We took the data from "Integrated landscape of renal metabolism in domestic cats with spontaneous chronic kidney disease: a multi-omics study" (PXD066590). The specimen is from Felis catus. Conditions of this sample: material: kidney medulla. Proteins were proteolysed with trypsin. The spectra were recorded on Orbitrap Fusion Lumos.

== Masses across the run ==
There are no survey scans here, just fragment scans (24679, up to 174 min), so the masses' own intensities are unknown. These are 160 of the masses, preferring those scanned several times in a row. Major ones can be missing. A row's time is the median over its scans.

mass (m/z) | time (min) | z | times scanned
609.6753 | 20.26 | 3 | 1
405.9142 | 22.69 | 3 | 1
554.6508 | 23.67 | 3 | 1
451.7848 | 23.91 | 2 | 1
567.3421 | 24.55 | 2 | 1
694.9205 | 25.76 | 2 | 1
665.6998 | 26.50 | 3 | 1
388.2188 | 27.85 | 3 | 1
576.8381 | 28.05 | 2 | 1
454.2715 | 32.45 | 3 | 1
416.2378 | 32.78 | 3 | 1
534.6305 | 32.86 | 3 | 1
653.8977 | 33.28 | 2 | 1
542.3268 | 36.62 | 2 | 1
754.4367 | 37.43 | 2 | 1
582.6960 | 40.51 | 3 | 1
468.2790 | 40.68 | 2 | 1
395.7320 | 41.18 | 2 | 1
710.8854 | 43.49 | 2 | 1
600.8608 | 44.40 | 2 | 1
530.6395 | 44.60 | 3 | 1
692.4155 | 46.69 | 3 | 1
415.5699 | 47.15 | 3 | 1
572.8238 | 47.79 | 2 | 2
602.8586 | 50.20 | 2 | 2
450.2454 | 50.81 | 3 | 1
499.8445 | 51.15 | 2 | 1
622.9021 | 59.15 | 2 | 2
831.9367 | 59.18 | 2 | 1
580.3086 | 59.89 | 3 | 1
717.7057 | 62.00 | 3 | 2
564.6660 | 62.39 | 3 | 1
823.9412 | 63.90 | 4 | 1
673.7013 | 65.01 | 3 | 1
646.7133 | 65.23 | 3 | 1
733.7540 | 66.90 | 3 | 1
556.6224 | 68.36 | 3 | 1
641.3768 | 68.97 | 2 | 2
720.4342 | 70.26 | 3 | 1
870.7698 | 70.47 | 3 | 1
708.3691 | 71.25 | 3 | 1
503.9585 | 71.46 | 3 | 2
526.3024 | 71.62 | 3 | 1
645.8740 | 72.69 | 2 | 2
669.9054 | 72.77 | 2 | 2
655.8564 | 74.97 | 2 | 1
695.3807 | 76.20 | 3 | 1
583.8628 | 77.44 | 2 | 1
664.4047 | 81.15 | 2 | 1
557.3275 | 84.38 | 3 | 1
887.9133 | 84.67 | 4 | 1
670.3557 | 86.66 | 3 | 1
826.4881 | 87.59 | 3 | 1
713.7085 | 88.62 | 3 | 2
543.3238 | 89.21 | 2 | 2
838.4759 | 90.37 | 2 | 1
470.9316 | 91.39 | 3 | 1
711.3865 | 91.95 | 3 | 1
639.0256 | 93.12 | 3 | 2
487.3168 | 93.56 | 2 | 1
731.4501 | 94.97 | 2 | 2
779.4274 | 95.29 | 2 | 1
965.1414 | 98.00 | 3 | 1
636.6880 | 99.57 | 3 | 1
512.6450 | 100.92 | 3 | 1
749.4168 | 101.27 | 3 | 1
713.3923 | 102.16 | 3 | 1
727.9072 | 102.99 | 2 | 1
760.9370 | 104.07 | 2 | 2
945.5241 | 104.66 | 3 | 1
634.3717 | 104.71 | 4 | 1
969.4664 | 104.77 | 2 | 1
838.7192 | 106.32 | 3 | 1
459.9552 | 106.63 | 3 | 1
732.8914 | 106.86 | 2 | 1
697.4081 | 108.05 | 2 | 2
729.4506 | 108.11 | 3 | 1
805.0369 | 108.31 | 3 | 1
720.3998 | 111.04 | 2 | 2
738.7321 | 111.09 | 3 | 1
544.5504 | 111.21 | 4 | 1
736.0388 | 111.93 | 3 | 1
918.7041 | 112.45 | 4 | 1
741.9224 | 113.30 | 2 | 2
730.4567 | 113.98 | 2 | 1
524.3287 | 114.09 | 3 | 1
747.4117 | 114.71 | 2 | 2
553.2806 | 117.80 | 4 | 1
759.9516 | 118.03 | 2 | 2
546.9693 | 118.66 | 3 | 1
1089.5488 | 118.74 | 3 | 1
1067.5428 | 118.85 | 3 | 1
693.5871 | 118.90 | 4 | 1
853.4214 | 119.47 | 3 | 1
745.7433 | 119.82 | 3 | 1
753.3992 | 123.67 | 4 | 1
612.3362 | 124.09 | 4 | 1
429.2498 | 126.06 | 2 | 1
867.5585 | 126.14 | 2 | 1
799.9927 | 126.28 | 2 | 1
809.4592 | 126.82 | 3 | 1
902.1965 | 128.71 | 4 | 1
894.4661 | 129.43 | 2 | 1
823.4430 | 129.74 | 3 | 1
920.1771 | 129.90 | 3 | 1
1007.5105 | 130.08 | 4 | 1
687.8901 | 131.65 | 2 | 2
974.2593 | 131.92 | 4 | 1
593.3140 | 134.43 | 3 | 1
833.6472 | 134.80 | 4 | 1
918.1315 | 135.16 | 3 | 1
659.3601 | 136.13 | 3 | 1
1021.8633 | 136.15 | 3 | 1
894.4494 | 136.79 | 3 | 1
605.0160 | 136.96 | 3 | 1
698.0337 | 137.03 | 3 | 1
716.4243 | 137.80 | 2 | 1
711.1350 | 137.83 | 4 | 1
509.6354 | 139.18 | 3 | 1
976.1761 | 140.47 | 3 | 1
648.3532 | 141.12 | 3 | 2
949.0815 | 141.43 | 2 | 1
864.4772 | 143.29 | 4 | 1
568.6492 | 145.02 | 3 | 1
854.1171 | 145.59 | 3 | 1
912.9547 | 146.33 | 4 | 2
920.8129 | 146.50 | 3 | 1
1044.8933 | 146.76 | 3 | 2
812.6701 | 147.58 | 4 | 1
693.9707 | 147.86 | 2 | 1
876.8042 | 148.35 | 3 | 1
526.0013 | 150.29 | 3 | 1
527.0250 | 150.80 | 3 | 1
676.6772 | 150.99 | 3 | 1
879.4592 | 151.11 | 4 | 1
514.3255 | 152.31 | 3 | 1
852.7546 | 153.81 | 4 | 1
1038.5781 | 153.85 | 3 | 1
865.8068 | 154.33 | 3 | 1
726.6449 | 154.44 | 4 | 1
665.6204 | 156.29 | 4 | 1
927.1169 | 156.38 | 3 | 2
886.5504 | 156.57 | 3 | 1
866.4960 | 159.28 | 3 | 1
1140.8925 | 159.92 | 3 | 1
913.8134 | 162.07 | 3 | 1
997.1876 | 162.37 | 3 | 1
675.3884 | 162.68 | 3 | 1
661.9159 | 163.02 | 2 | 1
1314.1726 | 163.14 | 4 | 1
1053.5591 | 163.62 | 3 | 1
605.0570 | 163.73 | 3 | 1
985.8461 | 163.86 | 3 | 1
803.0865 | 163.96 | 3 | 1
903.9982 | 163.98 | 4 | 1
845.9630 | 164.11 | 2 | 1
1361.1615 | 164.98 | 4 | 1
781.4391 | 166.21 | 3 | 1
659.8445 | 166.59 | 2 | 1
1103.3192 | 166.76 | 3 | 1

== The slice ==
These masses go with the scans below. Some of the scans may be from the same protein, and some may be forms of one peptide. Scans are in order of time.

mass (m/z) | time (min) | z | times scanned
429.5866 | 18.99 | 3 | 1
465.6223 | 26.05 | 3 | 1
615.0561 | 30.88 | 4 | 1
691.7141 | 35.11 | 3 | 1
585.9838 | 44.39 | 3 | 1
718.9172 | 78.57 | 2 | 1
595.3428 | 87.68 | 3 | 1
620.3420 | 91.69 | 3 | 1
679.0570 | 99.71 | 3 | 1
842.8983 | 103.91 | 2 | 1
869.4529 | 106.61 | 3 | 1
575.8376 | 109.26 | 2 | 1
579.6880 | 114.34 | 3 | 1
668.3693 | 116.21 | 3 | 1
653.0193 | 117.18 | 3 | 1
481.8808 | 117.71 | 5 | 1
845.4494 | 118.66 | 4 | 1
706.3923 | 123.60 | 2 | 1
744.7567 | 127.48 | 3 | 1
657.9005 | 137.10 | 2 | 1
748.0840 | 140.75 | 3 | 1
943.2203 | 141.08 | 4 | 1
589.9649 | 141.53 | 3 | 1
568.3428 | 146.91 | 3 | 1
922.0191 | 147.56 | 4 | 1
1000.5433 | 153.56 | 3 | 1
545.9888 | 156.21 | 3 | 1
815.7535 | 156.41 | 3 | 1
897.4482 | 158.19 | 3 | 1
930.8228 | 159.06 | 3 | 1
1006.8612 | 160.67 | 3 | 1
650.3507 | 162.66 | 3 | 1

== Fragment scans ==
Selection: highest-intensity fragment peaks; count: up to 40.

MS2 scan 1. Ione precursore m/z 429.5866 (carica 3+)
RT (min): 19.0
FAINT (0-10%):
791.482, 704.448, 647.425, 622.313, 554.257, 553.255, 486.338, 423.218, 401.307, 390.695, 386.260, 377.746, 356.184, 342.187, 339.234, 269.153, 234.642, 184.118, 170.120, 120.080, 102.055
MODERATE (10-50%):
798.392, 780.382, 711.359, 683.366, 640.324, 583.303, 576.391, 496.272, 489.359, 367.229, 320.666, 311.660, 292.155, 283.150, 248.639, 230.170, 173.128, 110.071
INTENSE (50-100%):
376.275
Interpretation: [TMT6plex]-HESGASIK[TMT6plex] [high, 99%]
From: Heterogeneous nuclear ribonucleoprotein K (HNRNPK, A0ABI7WK84)
Peak assignments:
mz,ion
376.275,y1+
489.359,y2+
576.391,y3+
647.425,y4+
704.448,y5+
791.482,y6+
367.229,b1+
184.118,b1++
496.272,b2+
248.639,b2++
583.303,b3+
292.155,b3++
640.324,b4+
320.666,b4++
711.359,b5+
356.184,b5++
798.392,b6+
283.150,b3-H2O++
622.313,b4-H2O+
311.660,b4-H2O++
780.382,b6-H2O+
390.695,b6-H2O++
339.234,a1+
683.366,a5+
102.055,immonium E
110.071,immonium H
230.170,cleaved tag

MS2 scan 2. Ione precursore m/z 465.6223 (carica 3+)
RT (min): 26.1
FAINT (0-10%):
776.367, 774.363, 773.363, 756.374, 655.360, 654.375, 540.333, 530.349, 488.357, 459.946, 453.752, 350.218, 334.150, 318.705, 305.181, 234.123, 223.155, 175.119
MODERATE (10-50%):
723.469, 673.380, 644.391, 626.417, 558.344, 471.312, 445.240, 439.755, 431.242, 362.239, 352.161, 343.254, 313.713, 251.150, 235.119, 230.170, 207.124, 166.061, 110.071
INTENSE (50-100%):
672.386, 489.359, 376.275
Interpretation: [TMT6plex]-LQSNPHLK[TMT6plex] [high, 99%]
From: N-acyl-aliphatic-L-amino acid amidohydrolase (GFUS, A0ABI8A0W7)
Peak assignments:
mz,ion
376.275,y1+
489.359,y2+
626.417,y3+
313.713,y3++
723.469,y4+
362.239,y4++
343.254,b1+
471.312,b2+
558.344,b3+
672.386,b4+
453.752,b6++
540.333,b3-H2O+
654.375,b4-H2O+
655.360,b4-NH3+
445.240,b6-NH3++
530.349,a3+
644.391,a4+
459.946,precursor-NH3+++
207.124,int PH-CO
223.155,int HL-CO
235.119,int PH
251.150,int HL
110.071,immonium H
230.170,cleaved tag

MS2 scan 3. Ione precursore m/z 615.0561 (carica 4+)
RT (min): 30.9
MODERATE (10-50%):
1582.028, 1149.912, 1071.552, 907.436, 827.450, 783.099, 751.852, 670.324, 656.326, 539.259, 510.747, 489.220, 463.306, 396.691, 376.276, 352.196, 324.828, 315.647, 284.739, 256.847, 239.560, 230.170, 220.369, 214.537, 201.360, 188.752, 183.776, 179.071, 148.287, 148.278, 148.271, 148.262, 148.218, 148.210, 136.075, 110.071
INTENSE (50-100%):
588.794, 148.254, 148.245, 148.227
Interpretation: [TMT6plex]-C[Carbamidomethyl]HAGHLN[Deamidated]GVYYQGGSYSK[TMT6plex] [fairly high, 95%]
From: Fibrinogen C-terminal domain-containing protein (FGG, A0ABI7YZQ5)
Peak assignments:
mz,ion
376.276,y1+
463.306,y2+
827.450,y6+
396.691,b5++
510.747,b7++
539.259,b8++
588.794,b9++
670.324,b10++
751.852,b11++
110.071,immonium H
136.075,immonium Y
230.170,cleaved tag

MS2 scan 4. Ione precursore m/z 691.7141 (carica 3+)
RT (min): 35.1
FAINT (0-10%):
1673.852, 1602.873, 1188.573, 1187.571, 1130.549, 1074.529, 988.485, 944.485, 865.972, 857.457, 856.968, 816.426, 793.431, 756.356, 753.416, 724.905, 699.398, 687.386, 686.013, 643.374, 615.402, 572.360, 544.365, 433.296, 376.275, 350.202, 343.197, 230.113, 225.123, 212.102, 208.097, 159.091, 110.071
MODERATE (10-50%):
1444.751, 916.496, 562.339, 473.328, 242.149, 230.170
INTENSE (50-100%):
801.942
Interpretation: IQTQPGYANTLRDAAPK[TMT6plex] [high, 99%]
From: Solute carrier family 25 member 3 (SLC25A3, A0ABI7Z7D7)
Peak assignments:
mz,ion
376.275,y1+
473.328,y2+
544.365,y3+
615.402,y4+
643.374,y10++
724.905,y11++
753.416,y12++
1602.873,y13+
801.942,y13++
865.972,y14++
916.496,y15++
242.149,b2+
343.197,b3+
1074.529,b10+
793.431,y13-NH3++
856.968,y14-H2O++
857.457,y14-NH3++
225.123,b2-NH3+
212.102,int QT-H2O
230.113,int QT
230.170,cleaved tag

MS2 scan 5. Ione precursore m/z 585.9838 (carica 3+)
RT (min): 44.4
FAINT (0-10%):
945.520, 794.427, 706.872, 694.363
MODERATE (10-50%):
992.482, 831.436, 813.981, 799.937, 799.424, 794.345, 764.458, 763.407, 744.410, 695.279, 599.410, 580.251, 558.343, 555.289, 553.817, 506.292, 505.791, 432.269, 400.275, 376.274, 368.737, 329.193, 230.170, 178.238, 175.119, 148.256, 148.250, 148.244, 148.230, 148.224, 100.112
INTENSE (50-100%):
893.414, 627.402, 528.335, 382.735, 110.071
Interpretation: [TMT6plex]-GLQVHVVVDAC[Carbamidomethyl]SSR [high, 99%]
From: Isochorismatase domain containing 2 (A0ABI7ZZQ1)
Peak assignments:
mz,ion
175.119,y1+
580.251,y5+
695.279,y6+
794.345,y7+
893.414,y8+
992.482,y9+
400.275,b2+
528.335,b3+
627.402,b4+
764.458,b5+
382.735,b5++
432.269,b6++
599.410,a4+
110.071,immonium H
230.170,cleaved tag

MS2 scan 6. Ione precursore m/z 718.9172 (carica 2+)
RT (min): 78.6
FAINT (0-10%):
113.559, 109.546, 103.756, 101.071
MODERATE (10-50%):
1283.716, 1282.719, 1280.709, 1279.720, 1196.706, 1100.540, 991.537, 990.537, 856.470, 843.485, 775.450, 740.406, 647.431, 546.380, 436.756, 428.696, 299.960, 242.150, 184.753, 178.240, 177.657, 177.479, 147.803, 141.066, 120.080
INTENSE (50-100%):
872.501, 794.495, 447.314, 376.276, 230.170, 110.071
Interpretation: no confident match

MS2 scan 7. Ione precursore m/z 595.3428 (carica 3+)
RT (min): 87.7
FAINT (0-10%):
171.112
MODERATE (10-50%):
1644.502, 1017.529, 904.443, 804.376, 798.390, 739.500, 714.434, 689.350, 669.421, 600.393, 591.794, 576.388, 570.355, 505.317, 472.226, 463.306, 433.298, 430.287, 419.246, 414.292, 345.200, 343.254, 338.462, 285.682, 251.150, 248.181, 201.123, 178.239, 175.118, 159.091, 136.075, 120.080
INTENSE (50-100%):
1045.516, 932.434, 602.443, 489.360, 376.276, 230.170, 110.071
Interpretation: [TMT6plex]-LAC[Carbamidomethyl]DDQIHILK[TMT6plex] [high, 99%]
From: Arachidonate 5-lipoxygenase (ALOX5, A0ABI7WXA6)
Peak assignments:
mz,ion
376.276,y1+
489.360,y2+
602.443,y3+
739.500,y4+
343.254,b1+
414.292,b2+
689.350,b4+
804.376,b5+
932.434,b6+
1045.516,b7+
591.794,b8++
904.443,a6+
1017.529,a7+
251.150,int IH
110.071,immonium H
230.170,cleaved tag

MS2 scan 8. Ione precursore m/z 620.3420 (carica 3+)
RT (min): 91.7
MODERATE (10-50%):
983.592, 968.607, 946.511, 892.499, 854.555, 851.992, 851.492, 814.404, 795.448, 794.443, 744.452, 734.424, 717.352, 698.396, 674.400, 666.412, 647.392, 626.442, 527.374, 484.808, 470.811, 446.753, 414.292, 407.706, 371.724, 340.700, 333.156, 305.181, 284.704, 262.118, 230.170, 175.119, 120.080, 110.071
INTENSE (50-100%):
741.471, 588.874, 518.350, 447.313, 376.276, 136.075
Interpretation: [TMT6plex]-ALLVDLEPGTMDSIR [high, 99%]
From: a variant or close relative of Tubulin beta chain (TUBB4B, A0ABI8AL25)
Peak assignments:
mz,ion
175.119,y1+
414.292,b2+
527.374,b3+
626.442,b4+
741.471,b5+
854.555,b6+
983.592,b7+
230.170,cleaved tag

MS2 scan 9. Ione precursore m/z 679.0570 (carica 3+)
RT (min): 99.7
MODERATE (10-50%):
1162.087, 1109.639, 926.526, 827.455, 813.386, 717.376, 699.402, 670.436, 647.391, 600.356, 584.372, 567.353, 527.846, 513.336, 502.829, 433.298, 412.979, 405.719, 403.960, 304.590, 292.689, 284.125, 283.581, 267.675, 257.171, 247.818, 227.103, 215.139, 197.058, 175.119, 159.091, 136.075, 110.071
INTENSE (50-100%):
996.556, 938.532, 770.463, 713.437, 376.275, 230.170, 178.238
Interpretation: [TMT6plex]-VEAALGPELVQDAHK[TMT6plex] [high, 99%]
From: glutathione transferase (LOC101092550, A0ABI7XWY5)
Peak assignments:
mz,ion
376.275,y1+
513.336,y2+
257.171,y2++
584.372,y3+
292.689,y3++
699.402,y4+
827.455,y5+
926.526,y6+
600.356,b4+
713.437,b5+
770.463,b6+
996.556,b8+
1109.639,b9+
405.719,y5-NH3++
227.103,int PE
284.125,int GPE
110.071,immonium H
230.170,cleaved tag

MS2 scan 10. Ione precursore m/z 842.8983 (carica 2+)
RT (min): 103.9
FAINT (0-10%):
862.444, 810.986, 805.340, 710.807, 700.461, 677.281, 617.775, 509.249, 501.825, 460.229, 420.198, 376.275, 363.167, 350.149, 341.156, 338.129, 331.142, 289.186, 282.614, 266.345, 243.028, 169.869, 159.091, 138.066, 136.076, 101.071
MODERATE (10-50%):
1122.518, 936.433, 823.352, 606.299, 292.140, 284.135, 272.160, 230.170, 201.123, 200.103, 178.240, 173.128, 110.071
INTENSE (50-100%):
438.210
Interpretation: SIAQYWLGC[Carbamidomethyl]PAPGHQ [high, 99%]
From: SMB domain-containing protein (VTN, A0ABI8A335)
Peak assignments:
mz,ion
284.135,y2+
341.156,y3+
438.210,y4+
509.249,y5+
606.299,y6+
823.352,y8+
936.433,y9+
1122.518,y10+
201.123,b2+
272.160,b3+
862.444,b7+
420.198,y4-H2O+
173.128,a2+
200.103,int AQ
292.140,int PGH
331.142,int LGC[Carbamidomethyl]
350.149,int YW
363.167,int AQY
460.229,int PAPGH
101.071,immonium Q
110.071,immonium H
136.076,immonium Y
159.091,immonium W

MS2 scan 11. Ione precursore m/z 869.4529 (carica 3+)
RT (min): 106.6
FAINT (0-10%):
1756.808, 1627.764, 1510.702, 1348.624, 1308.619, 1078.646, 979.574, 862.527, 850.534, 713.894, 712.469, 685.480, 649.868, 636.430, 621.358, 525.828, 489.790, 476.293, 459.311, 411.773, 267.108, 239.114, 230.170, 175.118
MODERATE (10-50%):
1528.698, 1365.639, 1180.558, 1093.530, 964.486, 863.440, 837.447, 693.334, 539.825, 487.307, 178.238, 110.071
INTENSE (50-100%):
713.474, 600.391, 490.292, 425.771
Interpretation: [TMT6plex]-TGVLLHEVYGQSETGISC[Carbamidomethyl]GTLR [high, 99%]
From: medium-chain acyl-CoA ligase (ACSM1, A0ABI7Z394)
Peak assignments:
mz,ion
175.118,y1+
693.334,y6+
863.440,y8+
964.486,y9+
1093.530,y10+
1180.558,y11+
1308.619,y12+
1365.639,y13+
1528.698,y14+
1627.764,y15+
1756.808,y16+
487.307,b3+
600.391,b4+
713.474,b5+
850.534,b6+
425.771,b6++
979.574,b7+
490.292,b7++
1078.646,b8+
539.825,b8++
621.358,b9++
649.868,b10++
713.894,b11++
1348.624,y13-NH3+
1510.702,y14-H2O+
459.311,a3+
685.480,a5+
239.114,int HE-CO
267.108,int HE
110.071,immonium H
230.170,cleaved tag

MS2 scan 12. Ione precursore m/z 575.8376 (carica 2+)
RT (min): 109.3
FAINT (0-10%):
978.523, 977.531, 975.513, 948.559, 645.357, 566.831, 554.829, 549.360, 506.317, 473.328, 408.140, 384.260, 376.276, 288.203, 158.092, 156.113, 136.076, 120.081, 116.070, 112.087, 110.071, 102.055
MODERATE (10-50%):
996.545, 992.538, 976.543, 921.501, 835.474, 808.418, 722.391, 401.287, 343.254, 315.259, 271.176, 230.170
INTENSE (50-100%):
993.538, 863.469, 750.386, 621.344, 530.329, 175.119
Interpretation: [TMT6plex]-LYDELLR [high, 99%]
From: Clusterin (CLU, A0ABI7ZKA1)
Peak assignments:
mz,ion
175.119,y1+
288.203,y2+
401.287,y3+
530.329,y4+
645.357,y5+
808.418,y6+
343.254,b1+
506.317,b2+
621.344,b3+
750.386,b4+
863.469,b5+
158.092,y1-NH3+
271.176,y2-NH3+
384.260,y3-NH3+
315.259,a1+
722.391,a4+
835.474,a5+
566.831,precursor-H2O++
408.140,int YDE
102.055,immonium E
112.087,immonium R-NH3
136.076,immonium Y
230.170,cleaved tag

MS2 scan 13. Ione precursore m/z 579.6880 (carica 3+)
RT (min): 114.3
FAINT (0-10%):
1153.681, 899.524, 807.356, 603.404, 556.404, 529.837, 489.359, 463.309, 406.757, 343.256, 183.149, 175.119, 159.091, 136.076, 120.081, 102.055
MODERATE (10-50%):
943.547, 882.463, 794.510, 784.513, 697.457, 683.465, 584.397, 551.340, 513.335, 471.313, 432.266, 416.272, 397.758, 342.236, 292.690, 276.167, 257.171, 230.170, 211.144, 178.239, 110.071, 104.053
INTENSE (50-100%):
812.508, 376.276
Interpretation: [TMT6plex]-LQIVEMPLAHK[TMT6plex] [high, 99%]
From: Serpin H1 (SERPINH1, A0ABI7YBK5)
Peak assignments:
mz,ion
376.276,y1+
513.335,y2+
257.171,y2++
292.690,y3++
697.457,y4+
794.510,y5+
397.758,y5++
343.256,b1+
471.313,b2+
584.397,b3+
683.465,b4+
812.508,b5+
943.547,b6+
1153.681,b8+
556.404,a3+
784.513,a5+
183.149,int PL-CO
211.144,int PL
102.055,immonium E
104.053,immonium M
110.071,immonium H
230.170,cleaved tag

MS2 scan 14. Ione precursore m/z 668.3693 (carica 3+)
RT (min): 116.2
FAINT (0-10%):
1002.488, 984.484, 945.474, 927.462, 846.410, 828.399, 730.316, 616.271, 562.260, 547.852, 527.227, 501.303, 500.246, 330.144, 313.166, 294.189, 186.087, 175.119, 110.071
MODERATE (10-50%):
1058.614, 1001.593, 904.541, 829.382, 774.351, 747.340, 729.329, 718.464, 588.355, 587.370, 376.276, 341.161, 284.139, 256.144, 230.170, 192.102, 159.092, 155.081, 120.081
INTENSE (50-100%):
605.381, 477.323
Interpretation: QFASQANVVGPWIQTK[TMT6plex] [high, 99%]
From: Actinin alpha 4 (ACTN4, A0ABI8AA22)
Peak assignments:
mz,ion
376.276,y1+
477.323,y2+
605.381,y3+
718.464,y4+
904.541,y5+
1001.593,y6+
501.303,y6++
1058.614,y7+
562.260,b5+
747.340,b7+
846.410,b8+
945.474,b9+
1002.488,b10+
587.370,y3-H2O+
588.355,y3-NH3+
294.189,y3-H2O++
330.144,b3-NH3+
616.271,b6-NH3+
729.329,b7-H2O+
730.316,b7-NH3+
828.399,b8-H2O+
829.382,b8-NH3+
927.462,b9-H2O+
984.484,b10-H2O+
155.081,int GP
186.087,int AN
256.144,int PW-CO
284.139,int PW
341.161,int GPW
120.081,immonium F
159.092,immonium W
230.170,cleaved tag

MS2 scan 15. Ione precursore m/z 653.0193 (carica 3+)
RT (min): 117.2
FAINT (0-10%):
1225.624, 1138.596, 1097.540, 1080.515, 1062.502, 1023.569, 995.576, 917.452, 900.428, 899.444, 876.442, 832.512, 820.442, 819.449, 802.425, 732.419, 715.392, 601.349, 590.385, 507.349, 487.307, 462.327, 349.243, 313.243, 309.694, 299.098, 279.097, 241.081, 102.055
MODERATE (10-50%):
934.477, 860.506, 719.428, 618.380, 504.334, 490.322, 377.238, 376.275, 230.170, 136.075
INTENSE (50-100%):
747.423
Interpretation: [TMT6plex]-FLQEIYN[Deamidated]SNNQK[TMT6plex] [high, 98%]
From: Fibrinogen C-terminal domain-containing protein (FGG, A0ABI7YZQ5)
Peak assignments:
mz,ion
376.275,y1+
504.334,y2+
309.694,y3++
732.419,y4+
819.449,y5+
934.477,y6+
1097.540,y7+
377.238,b1+
490.322,b2+
618.380,b3+
747.423,b4+
860.506,b5+
1023.569,b6+
1138.596,b7+
1225.624,b8+
487.307,y2-NH3+
715.392,y4-NH3+
802.425,y5-NH3+
917.452,y6-NH3+
1080.515,y7-NH3+
601.349,b3-NH3+
349.243,a1+
462.327,a2+
590.385,a3+
719.428,a4+
832.512,a5+
995.576,a6+
279.097,int YN[Deamidated]
102.055,immonium E
136.075,immonium Y
230.170,cleaved tag

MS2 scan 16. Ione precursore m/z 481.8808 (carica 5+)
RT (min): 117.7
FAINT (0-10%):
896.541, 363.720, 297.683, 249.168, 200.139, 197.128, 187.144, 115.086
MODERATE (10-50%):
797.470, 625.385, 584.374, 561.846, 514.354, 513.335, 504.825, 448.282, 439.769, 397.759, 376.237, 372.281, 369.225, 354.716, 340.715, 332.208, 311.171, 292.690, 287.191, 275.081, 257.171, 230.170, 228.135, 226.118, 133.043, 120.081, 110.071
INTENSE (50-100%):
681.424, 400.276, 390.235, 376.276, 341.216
Interpretation: [TMT6plex]-GLPQTAVC[Carbamidomethyl]NLNITLPAHK[TMT6plex] [high, 99%]
From: Ankyrin 3 (ANK3, A0ABI7YNX8)
Peak assignments:
mz,ion
376.276,y1+
513.335,y2+
257.171,y2++
584.374,y3+
292.690,y3++
681.424,y4+
341.216,y4++
397.759,y5++
448.282,y6++
504.825,y7++
561.846,y8++
287.191,b1+
400.276,b2+
625.385,b4+
797.470,b6+
896.541,b7+
439.769,y6-NH3++
372.281,a2+
200.139,int NL-CO
226.118,int PQ
228.135,int NL
275.081,int C[Carbamidomethyl]N
110.071,immonium H
133.043,immonium C(cam)
230.170,cleaved tag

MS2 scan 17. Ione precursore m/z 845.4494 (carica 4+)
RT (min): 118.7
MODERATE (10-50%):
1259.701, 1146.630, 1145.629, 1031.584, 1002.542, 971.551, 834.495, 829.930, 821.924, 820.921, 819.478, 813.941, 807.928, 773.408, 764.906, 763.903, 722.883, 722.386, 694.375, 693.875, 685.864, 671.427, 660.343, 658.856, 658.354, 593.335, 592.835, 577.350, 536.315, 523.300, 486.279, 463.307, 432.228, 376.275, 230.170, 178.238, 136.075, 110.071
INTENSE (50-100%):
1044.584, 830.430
Interpretation: [TMT6plex]-IVQTYHVNMAGTNPYTTITPQEINSK[TMT6plex] [high, 99%]
From: Actinin alpha 1 (ACTN1, A0ABI8ADT8)
Peak assignments:
mz,ion
376.275,y1+
463.307,y2+
577.350,y3+
819.478,y5+
1044.584,y7+
1145.629,y8+
671.427,b4+
834.495,b5+
971.551,b6+
486.279,b6++
592.835,b8++
658.354,b9++
693.875,b10++
722.386,b11++
829.930,b13++
763.903,b12-H2O++
820.921,b13-H2O++
110.071,immonium H
136.075,immonium Y
230.170,cleaved tag
593.335,b8++ isotope
658.856,b9++ isotope
694.375,b10++ isotope
722.883,b11++ isotope
1146.630,y8+ isotope

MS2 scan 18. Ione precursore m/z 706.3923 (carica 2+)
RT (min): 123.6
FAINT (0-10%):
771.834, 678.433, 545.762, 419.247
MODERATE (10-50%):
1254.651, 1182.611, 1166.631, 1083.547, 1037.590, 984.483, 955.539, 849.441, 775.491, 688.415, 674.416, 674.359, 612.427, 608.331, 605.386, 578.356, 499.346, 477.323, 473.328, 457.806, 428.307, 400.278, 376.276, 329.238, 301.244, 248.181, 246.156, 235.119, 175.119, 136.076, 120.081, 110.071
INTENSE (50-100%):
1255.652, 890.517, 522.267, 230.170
Interpretation: [TMT6plex]-VVALYDFEAR [high, 99%]
From: Spectrin alpha, erythrocytic 1 (SPTA1, A0ABI7X200)
Peak assignments:
mz,ion
175.119,y1+
246.156,y2+
522.267,y4+
984.483,y8+
1083.547,y9+
329.238,b1+
428.307,b2+
499.346,b3+
612.427,b4+
775.491,b5+
890.517,b6+
1037.590,b7+
1166.631,b8+
301.244,a1+
120.081,immonium F
136.076,immonium Y
230.170,cleaved tag

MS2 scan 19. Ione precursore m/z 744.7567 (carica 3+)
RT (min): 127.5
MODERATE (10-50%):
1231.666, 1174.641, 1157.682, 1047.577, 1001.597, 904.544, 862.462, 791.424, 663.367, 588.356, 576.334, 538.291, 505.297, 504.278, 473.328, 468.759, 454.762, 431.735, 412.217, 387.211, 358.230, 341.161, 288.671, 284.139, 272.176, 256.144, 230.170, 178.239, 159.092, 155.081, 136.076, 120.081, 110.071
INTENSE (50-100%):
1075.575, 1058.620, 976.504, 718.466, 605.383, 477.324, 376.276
Compared with scan 14, this peptide measures about 229.16 Da heavier. Shared peaks include scan 14's y1+, y2+, y3+, y4+, y5+, y6+ and y7+. Moved by the same mass: that scan's b5+ to 791.424, b7+ to 976.504, b8+ to 1075.575, b9+ to 1174.641, b10+ to 1231.666.
Interpretation: [TMT6plex]-QFASQANVVGPWIQTK[TMT6plex] [high, 99%]
From: Actinin alpha 4 (ACTN4, A0ABI8AA22)
Peak assignments:
mz,ion
376.276,y1+
477.324,y2+
605.383,y3+
718.466,y4+
904.544,y5+
1001.597,y6+
1058.620,y7+
1157.682,y8+
358.230,b1+
505.297,b2+
576.334,b3+
663.367,b4+
791.424,b5+
862.462,b6+
976.504,b7+
1075.575,b8+
1174.641,b9+
1231.666,b10+
588.356,y3-NH3+
1047.577,a8+
155.081,int GP
256.144,int PW-CO
284.139,int PW
341.161,int GPW
120.081,immonium F
159.092,immonium W
230.170,cleaved tag

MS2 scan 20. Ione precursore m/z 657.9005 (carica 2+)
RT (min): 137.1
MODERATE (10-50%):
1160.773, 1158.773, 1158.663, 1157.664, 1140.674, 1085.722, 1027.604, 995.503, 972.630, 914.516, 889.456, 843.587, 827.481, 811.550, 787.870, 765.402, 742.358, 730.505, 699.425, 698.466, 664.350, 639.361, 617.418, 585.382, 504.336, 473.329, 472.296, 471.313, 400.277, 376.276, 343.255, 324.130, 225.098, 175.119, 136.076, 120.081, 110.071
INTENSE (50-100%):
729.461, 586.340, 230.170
Interpretation: [TMT6plex]-GLADIQSLLR [high, 99%]
From: Spectrin alpha, erythrocytic 1 (SPTA1, A0ABI7X200)
Peak assignments:
mz,ion
175.119,y1+
729.461,y6+
400.277,b2+
471.313,b3+
586.340,b4+
699.425,b5+
827.481,b6+
914.516,b7+
1027.604,b8+
1140.674,b9+
230.170,cleaved tag

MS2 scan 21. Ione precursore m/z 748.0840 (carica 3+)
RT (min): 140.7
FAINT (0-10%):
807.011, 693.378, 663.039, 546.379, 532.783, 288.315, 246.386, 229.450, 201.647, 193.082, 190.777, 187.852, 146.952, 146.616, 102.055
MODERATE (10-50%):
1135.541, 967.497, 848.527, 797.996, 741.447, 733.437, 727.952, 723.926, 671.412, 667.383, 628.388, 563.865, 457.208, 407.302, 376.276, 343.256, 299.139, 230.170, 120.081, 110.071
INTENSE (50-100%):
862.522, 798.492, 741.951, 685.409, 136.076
Interpretation: [TMT6plex]-ILK[TMT6plex]PTDENLLQYYSS [high, 99%]
From: Large ribosomal subunit protein uL15m (MRPL15, A0ABI7Y5R3)
Peak assignments:
mz,ion
193.082,y2+
343.256,b1+
407.302,b3++
563.865,b6++
628.388,b7++
685.409,b8++
741.951,b9++
798.492,b10++
862.522,b11++
733.437,b9-NH3++
102.055,immonium E
136.076,immonium Y
230.170,cleaved tag

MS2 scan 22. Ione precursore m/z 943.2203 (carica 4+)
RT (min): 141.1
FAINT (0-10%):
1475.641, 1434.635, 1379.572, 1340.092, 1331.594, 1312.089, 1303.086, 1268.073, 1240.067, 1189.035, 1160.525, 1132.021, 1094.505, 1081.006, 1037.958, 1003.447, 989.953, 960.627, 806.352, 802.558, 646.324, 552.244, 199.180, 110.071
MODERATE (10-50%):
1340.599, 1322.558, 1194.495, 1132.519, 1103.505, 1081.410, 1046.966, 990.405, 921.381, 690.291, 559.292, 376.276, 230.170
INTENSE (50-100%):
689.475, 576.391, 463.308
Interpretation: [TMT6plex]-EAESC[Carbamidomethyl]DC[Carbamidomethyl]LQGFQLTHSLGGGTGSGMGTLLISK[TMT6plex] [high, 99%]
From: Tubulin beta chain (TUBB4B, A0ABI8AL25)
Peak assignments:
mz,ion
376.276,y1+
463.308,y2+
576.391,y3+
689.475,y4+
802.558,y5+
960.627,y7+
559.292,b3+
646.324,b4+
806.352,b5+
921.381,b6+
1081.410,b7+
1194.495,b8+
1322.558,b9+
1379.572,b10+
1003.447,b15++
1046.966,b16++
1103.505,b17++
1132.021,b18++
1160.525,b19++
1189.035,b20++
1268.073,b22++
1340.092,b24++
1037.958,b16-H2O++
1094.505,b17-H2O++
1303.086,b23-NH3++
1331.594,b24-NH3++
1475.641,b27-H2O++
110.071,immonium H
230.170,cleaved tag
1132.519,b18++ isotope
1340.599,b24++ isotope

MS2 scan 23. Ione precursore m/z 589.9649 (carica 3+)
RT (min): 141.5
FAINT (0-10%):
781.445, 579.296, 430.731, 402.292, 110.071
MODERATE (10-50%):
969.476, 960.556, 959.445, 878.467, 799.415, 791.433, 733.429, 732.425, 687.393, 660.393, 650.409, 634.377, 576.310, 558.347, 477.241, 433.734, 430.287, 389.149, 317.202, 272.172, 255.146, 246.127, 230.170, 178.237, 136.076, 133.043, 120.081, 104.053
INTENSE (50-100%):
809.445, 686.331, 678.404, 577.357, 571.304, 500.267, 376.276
Interpretation: [TMT6plex]-SIFTMC[Carbamidomethyl]LDAPMPR [high, 99%]
From: Choline/carnitine acyltransferase domain-containing protein (CRAT, A0ABI7XV32)
Peak assignments:
mz,ion
272.172,y2+
500.267,y4+
571.304,y5+
686.331,y6+
799.415,y7+
959.445,y8+
317.202,b1+
430.287,b2+
577.357,b3+
678.404,b4+
809.445,b5+
969.476,b6+
255.146,y2-NH3+
660.393,b4-H2O+
791.433,b5-H2O+
402.292,a2+
650.409,a4+
781.445,a5+
389.149,int C[Carbamidomethyl]LD
104.053,immonium M
120.081,immonium F
133.043,immonium C(cam)
230.170,cleaved tag

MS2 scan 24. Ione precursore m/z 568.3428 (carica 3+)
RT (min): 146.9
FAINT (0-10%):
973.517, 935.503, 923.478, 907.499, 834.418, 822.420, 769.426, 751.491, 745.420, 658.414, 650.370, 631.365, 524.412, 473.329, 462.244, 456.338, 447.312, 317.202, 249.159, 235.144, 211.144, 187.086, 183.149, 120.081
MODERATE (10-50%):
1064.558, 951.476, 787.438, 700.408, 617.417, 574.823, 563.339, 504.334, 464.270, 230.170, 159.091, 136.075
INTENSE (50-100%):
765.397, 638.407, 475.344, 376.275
Interpretation: [TMT6plex]-LLEDSWLLQK[TMT6plex] [high, 99%]
From: Spectrin alpha, erythrocytic 1 (SPTA1, A0ABI7X200)
Peak assignments:
mz,ion
376.275,y1+
504.334,y2+
617.417,y3+
456.338,b2+
700.408,b4+
787.438,b5+
973.517,b6+
769.426,b5-H2O+
159.091,immonium W
230.170,cleaved tag

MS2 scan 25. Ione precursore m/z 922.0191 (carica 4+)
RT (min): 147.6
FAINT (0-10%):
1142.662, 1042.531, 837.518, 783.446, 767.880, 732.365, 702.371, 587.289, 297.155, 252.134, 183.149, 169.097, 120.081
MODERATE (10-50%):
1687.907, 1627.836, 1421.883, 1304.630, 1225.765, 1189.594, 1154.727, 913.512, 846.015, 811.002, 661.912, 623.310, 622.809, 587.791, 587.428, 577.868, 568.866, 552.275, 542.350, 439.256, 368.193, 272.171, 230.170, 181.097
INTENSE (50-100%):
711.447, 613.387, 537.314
Interpretation: [TMT6plex]-K[TMT6plex]PAAGLSAAPVPTAPAAGAPLLDFGSDFVPPAPR [fairly high, 90%]
From: Reticulon (RTN4, A0ABI7VQU4)
Peak assignments:
mz,ion
272.171,y2+
537.314,y5+
783.446,y7+
1042.531,y10+
1189.594,y11+
1304.630,y12+
1627.836,y15+
587.428,b1+
542.350,b7++
1154.727,b8+
577.868,b8++
1225.765,b9+
613.387,b9++
661.912,b10++
1421.883,b11+
711.447,b11++
846.015,b14++
568.866,b8-H2O++
169.097,int PA
297.155,int PAAG
368.193,int PAAGA
439.256,int PLLD
120.081,immonium F
230.170,cleaved tag

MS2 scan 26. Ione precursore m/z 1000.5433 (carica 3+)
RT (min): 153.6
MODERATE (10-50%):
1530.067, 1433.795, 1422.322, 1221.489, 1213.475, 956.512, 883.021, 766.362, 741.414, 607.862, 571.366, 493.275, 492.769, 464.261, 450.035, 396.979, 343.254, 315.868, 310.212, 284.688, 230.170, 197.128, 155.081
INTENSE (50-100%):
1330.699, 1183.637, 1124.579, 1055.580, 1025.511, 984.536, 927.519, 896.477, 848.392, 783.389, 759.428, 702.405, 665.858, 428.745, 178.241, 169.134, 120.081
Interpretation: [TMT6plex]-LVEMGPAGAQFLGPVIVEIPHFGSM[Oxidation]R picked at isotope +2 [fairly high, 85%]
From: Ankyrin 3 (ANK3, A0ABI7YNX8)
Peak assignments:
mz,ion
343.254,b1+
571.366,b3+
702.405,b4+
759.428,b5+
927.519,b7+
984.536,b8+
1055.580,b9+
1183.637,b10+
1330.699,b11+
783.389,y7-CH4SO+
896.477,y8-CH4SO+
1025.511,y9-CH4SO+
1124.579,y10-CH4SO+
1433.795,y13-CH4SO+
741.414,b5-H2O+
310.212,int PVI
120.081,immonium F
230.170,cleaved tag

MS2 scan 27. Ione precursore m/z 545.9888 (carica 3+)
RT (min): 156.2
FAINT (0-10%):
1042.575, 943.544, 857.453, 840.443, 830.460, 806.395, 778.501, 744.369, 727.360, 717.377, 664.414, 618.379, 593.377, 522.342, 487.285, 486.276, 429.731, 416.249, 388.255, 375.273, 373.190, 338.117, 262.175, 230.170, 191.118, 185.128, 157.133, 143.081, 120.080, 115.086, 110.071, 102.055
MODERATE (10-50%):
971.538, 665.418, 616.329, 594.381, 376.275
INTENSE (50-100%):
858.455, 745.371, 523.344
Interpretation: [TMT6plex]-WAEELIAAFK[TMT6plex] [high, 99%]
From: Citramalyl-CoA lyase (CLYBL, A0ABI7WN51)
Peak assignments:
mz,ion
376.275,y1+
523.344,y2+
262.175,y2++
594.381,y3+
665.418,y4+
778.501,y5+
416.249,b1+
487.285,b2+
616.329,b3+
745.371,b4+
858.455,b5+
971.538,b6+
1042.575,b7+
727.360,b4-H2O+
840.443,b5-H2O+
388.255,a1+
717.377,a4+
830.460,a5+
943.544,a6+
115.086,int AA-CO
143.081,int AA
157.133,int IA-CO
185.128,int IA
102.055,immonium E
120.080,immonium F
230.170,cleaved tag

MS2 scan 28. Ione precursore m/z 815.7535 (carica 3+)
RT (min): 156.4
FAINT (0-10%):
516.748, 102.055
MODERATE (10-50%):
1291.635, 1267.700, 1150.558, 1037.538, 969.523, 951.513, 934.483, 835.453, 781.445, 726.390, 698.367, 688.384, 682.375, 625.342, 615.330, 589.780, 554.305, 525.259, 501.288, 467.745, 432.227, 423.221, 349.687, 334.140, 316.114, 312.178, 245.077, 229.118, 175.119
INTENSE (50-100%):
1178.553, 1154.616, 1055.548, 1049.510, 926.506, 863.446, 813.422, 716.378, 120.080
Interpretation: unidentified

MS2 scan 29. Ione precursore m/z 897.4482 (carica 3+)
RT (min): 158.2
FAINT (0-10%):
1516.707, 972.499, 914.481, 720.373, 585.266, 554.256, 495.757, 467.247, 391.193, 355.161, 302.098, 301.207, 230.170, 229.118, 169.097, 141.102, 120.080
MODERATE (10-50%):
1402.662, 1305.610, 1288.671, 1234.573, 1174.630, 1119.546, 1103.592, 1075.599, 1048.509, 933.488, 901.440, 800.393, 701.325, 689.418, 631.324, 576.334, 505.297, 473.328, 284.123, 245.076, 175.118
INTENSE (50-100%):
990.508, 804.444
Interpretation: [TMT6plex]-AGFALDEGLANPADAFTVFYSER [high, 99%]
From: N-acyl-aliphatic-L-amino acid amidohydrolase (GFUS, A0ABI8A0W7)
Peak assignments:
mz,ion
175.118,y1+
391.193,y3+
554.256,y4+
701.325,y5+
800.393,y6+
901.440,y7+
1048.509,y8+
1119.546,y9+
1234.573,y10+
1305.610,y11+
1402.662,y12+
1516.707,y13+
301.207,b1+
505.297,b3+
576.334,b4+
689.418,b5+
804.444,b6+
933.488,b7+
990.508,b8+
1103.592,b9+
1174.630,b10+
1288.671,b11+
972.499,b8-H2O+
1075.599,a9+
141.102,int PA-CO
169.097,int PA
229.118,int LD
245.076,int DE
284.123,int PAD
302.098,int DEG
355.161,int PADA
120.080,immonium F
230.170,cleaved tag

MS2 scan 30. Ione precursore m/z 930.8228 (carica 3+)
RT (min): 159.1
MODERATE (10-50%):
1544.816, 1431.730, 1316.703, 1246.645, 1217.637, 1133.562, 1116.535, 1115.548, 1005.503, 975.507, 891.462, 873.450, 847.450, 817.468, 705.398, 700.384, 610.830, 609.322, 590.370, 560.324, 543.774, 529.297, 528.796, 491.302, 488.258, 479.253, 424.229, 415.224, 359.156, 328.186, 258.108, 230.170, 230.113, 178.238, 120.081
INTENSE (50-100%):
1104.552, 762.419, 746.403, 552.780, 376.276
Interpretation: [TMT6plex]-AGTTWTQEIVDLIQNEGDVDK[TMT6plex] [high, 99%]
From: Sulfotransferase (SULT1C4, A0ABI7VZS8)
Peak assignments:
mz,ion
376.276,y1+
491.302,y2+
590.370,y3+
705.398,y4+
762.419,y5+
891.462,y6+
1005.503,y7+
1133.562,y8+
1246.645,y9+
560.324,b4+
746.403,b5+
847.450,b6+
975.507,b7+
1104.552,b8+
1217.637,b9+
1316.703,b10+
1431.730,b11+
1544.816,b12+
873.450,y6-H2O+
1115.548,y8-H2O+
1116.535,y8-NH3+
230.113,int TQ
258.108,int QE
328.186,int IVD
359.156,int TQE
230.170,cleaved tag

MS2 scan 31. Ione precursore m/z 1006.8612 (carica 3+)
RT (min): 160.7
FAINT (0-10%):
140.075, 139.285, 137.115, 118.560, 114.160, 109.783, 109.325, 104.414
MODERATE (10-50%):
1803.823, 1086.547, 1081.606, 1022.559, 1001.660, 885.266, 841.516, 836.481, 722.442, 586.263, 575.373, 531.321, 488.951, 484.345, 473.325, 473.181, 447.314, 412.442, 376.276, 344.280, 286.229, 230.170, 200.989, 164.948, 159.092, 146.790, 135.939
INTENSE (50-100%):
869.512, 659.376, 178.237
Interpretation: [TMT6plex]-GIMQPIPTC[Carbamidomethyl]NIWDQIWNFQAK[TMT6plex] [fairly high, 90%]
From: Sulfotransferase (SULT1C4, A0ABI7VZS8)
Peak assignments:
mz,ion
376.276,y1+
447.314,y2+
575.373,y3+
722.442,y4+
836.481,y5+
1022.559,y6+
531.321,b3+
659.376,b4+
869.512,b6+
841.516,a6+
473.181,int PTC[Carbamidomethyl]N
586.263,int PTC[Carbamidomethyl]NI
159.092,immonium W
230.170,cleaved tag

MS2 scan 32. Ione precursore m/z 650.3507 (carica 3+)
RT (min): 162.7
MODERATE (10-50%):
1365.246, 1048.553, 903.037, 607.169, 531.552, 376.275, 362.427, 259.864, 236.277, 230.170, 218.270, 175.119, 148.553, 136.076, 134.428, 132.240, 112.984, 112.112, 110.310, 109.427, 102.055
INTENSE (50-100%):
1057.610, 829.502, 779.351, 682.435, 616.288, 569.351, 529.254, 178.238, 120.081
Interpretation: [TMT6plex]-PLELFLDLYSPPC[Carbamidomethyl]R [high, 99%]
From: glutathione transferase (LOC101092550, A0ABI7XWY5)
Peak assignments:
mz,ion
175.119,y1+
529.254,y4+
616.288,y5+
779.351,y6+
569.351,b3+
682.435,b4+
829.502,b5+
1057.610,b7+
102.055,immonium E
120.081,immonium F
136.076,immonium Y
230.170,cleaved tag

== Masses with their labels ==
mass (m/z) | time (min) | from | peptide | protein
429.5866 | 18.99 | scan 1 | [TMT6plex]-HESGASIK[TMT6plex] | HNRNPK
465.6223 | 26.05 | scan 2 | [TMT6plex]-LQSNPHLK[TMT6plex] | GFUS
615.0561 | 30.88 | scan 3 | [TMT6plex]-C[Carbamidomethyl]HAGHLN[Deamidated]GVYYQGGSYSK[TMT6plex] | FGG
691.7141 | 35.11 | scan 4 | IQTQPGYANTLRDAAPK[TMT6plex] | SLC25A3
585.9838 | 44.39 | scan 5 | [TMT6plex]-GLQVHVVVDAC[Carbamidomethyl]SSR | Isochorismatase domain containing 2 (A0ABI7ZZQ1)
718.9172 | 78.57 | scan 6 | unknown | -
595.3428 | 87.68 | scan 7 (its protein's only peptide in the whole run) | [TMT6plex]-LAC[Carbamidomethyl]DDQIHILK[TMT6plex] | ALOX5 (rests on one peptide)
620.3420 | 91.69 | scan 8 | [TMT6plex]-ALLVDLEPGTMDSIR | a variant or close relative of TUBB4B
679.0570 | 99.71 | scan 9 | [TMT6plex]-VEAALGPELVQDAHK[TMT6plex] | glutathione transferase (A0ABI7XWY5)
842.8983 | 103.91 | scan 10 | SIAQYWLGC[Carbamidomethyl]PAPGHQ | VTN
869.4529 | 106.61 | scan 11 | [TMT6plex]-TGVLLHEVYGQSETGISC[Carbamidomethyl]GTLR | ACSM1
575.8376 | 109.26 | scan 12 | [TMT6plex]-LYDELLR | CLU
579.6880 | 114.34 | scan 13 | [TMT6plex]-LQIVEMPLAHK[TMT6plex] | SERPINH1
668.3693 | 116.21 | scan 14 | QFASQANVVGPWIQTK[TMT6plex] | ACTN4
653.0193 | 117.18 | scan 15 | [TMT6plex]-FLQEIYN[Deamidated]SNNQK[TMT6plex] | FGG
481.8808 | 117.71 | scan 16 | [TMT6plex]-GLPQTAVC[Carbamidomethyl]NLNITLPAHK[TMT6plex] | ANK3
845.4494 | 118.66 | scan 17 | [TMT6plex]-IVQTYHVNMAGTNPYTTITPQEINSK[TMT6plex] | ACTN1
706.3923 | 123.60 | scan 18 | [TMT6plex]-VVALYDFEAR | SPTA1
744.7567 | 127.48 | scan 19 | [TMT6plex]-QFASQANVVGPWIQTK[TMT6plex] | ACTN4
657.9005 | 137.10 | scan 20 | [TMT6plex]-GLADIQSLLR | SPTA1
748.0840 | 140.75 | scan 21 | [TMT6plex]-ILK[TMT6plex]PTDENLLQYYSS | MRPL15
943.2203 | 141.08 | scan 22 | [TMT6plex]-EAESC[Carbamidomethyl]DC[Carbamidomethyl]LQGFQLTHSLGGGTGSGMGTLLISK[TMT6plex] | TUBB4B
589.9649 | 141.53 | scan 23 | [TMT6plex]-SIFTMC[Carbamidomethyl]LDAPMPR | CRAT
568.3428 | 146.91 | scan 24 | [TMT6plex]-LLEDSWLLQK[TMT6plex] | SPTA1
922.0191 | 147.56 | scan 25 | [TMT6plex]-K[TMT6plex]PAAGLSAAPVPTAPAAGAPLLDFGSDFVPPAPR | RTN4
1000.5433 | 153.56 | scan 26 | [TMT6plex]-LVEMGPAGAQFLGPVIVEIPHFGSM[Oxidation]R picked at isotope +2 | ANK3
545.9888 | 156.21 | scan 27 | [TMT6plex]-WAEELIAAFK[TMT6plex] | CLYBL
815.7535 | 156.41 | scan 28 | unknown | -
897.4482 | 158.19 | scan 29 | [TMT6plex]-AGFALDEGLANPADAFTVFYSER | GFUS
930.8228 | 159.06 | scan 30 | [TMT6plex]-AGTTWTQEIVDLIQNEGDVDK[TMT6plex] | SULT1C4
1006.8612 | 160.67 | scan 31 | [TMT6plex]-GIMQPIPTC[Carbamidomethyl]NIWDQIWNFQAK[TMT6plex] | SULT1C4
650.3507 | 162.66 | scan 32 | [TMT6plex]-PLELFLDLYSPPC[Carbamidomethyl]R | glutathione transferase (A0ABI7XWY5)

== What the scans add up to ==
- Scans 2 and 29: 2 peptides of N-acyl-aliphatic-L-amino acid amidohydrolase (GFUS, A0ABI8A0W7). These scans cover residues 219-241 and 287-294 of its 458 residues.
- Scans 3 and 15: 2 peptides of Fibrinogen C-terminal domain-containing protein (FGG, A0ABI7YZQ5). These scans cover residues 135-146 and 376-393 of its 448 residues.
- Scans 8 and 22: 2 peptides of Tubulin beta chain (TUBB4B, A0ABI8AL25) or of its close relatives.
- Scans 9 and 32: 2 peptides of glutathione transferase (LOC101092550, A0ABI7XWY5). These scans cover residues 2-15 and 198-212 of its 242 residues.
- Scans 16 and 26: 2 peptides of Ankyrin 3 (ANK3, A0ABI7YNX8). These scans cover residues 1026-1051 and 1403-1420 of its 1849 residues.
- Scans 18, 20 and 24: 3 peptides of Spectrin alpha, erythrocytic 1 (SPTA1, A0ABI7X200). These scans cover residues 568-577, 709-718 and 1001-1010 of its 2436 residues.
- Scans 30 and 31: 2 peptides of Sulfotransferase (SULT1C4, A0ABI7VZS8). These scans cover residues 24-44 and 56-76 of its 303 residues.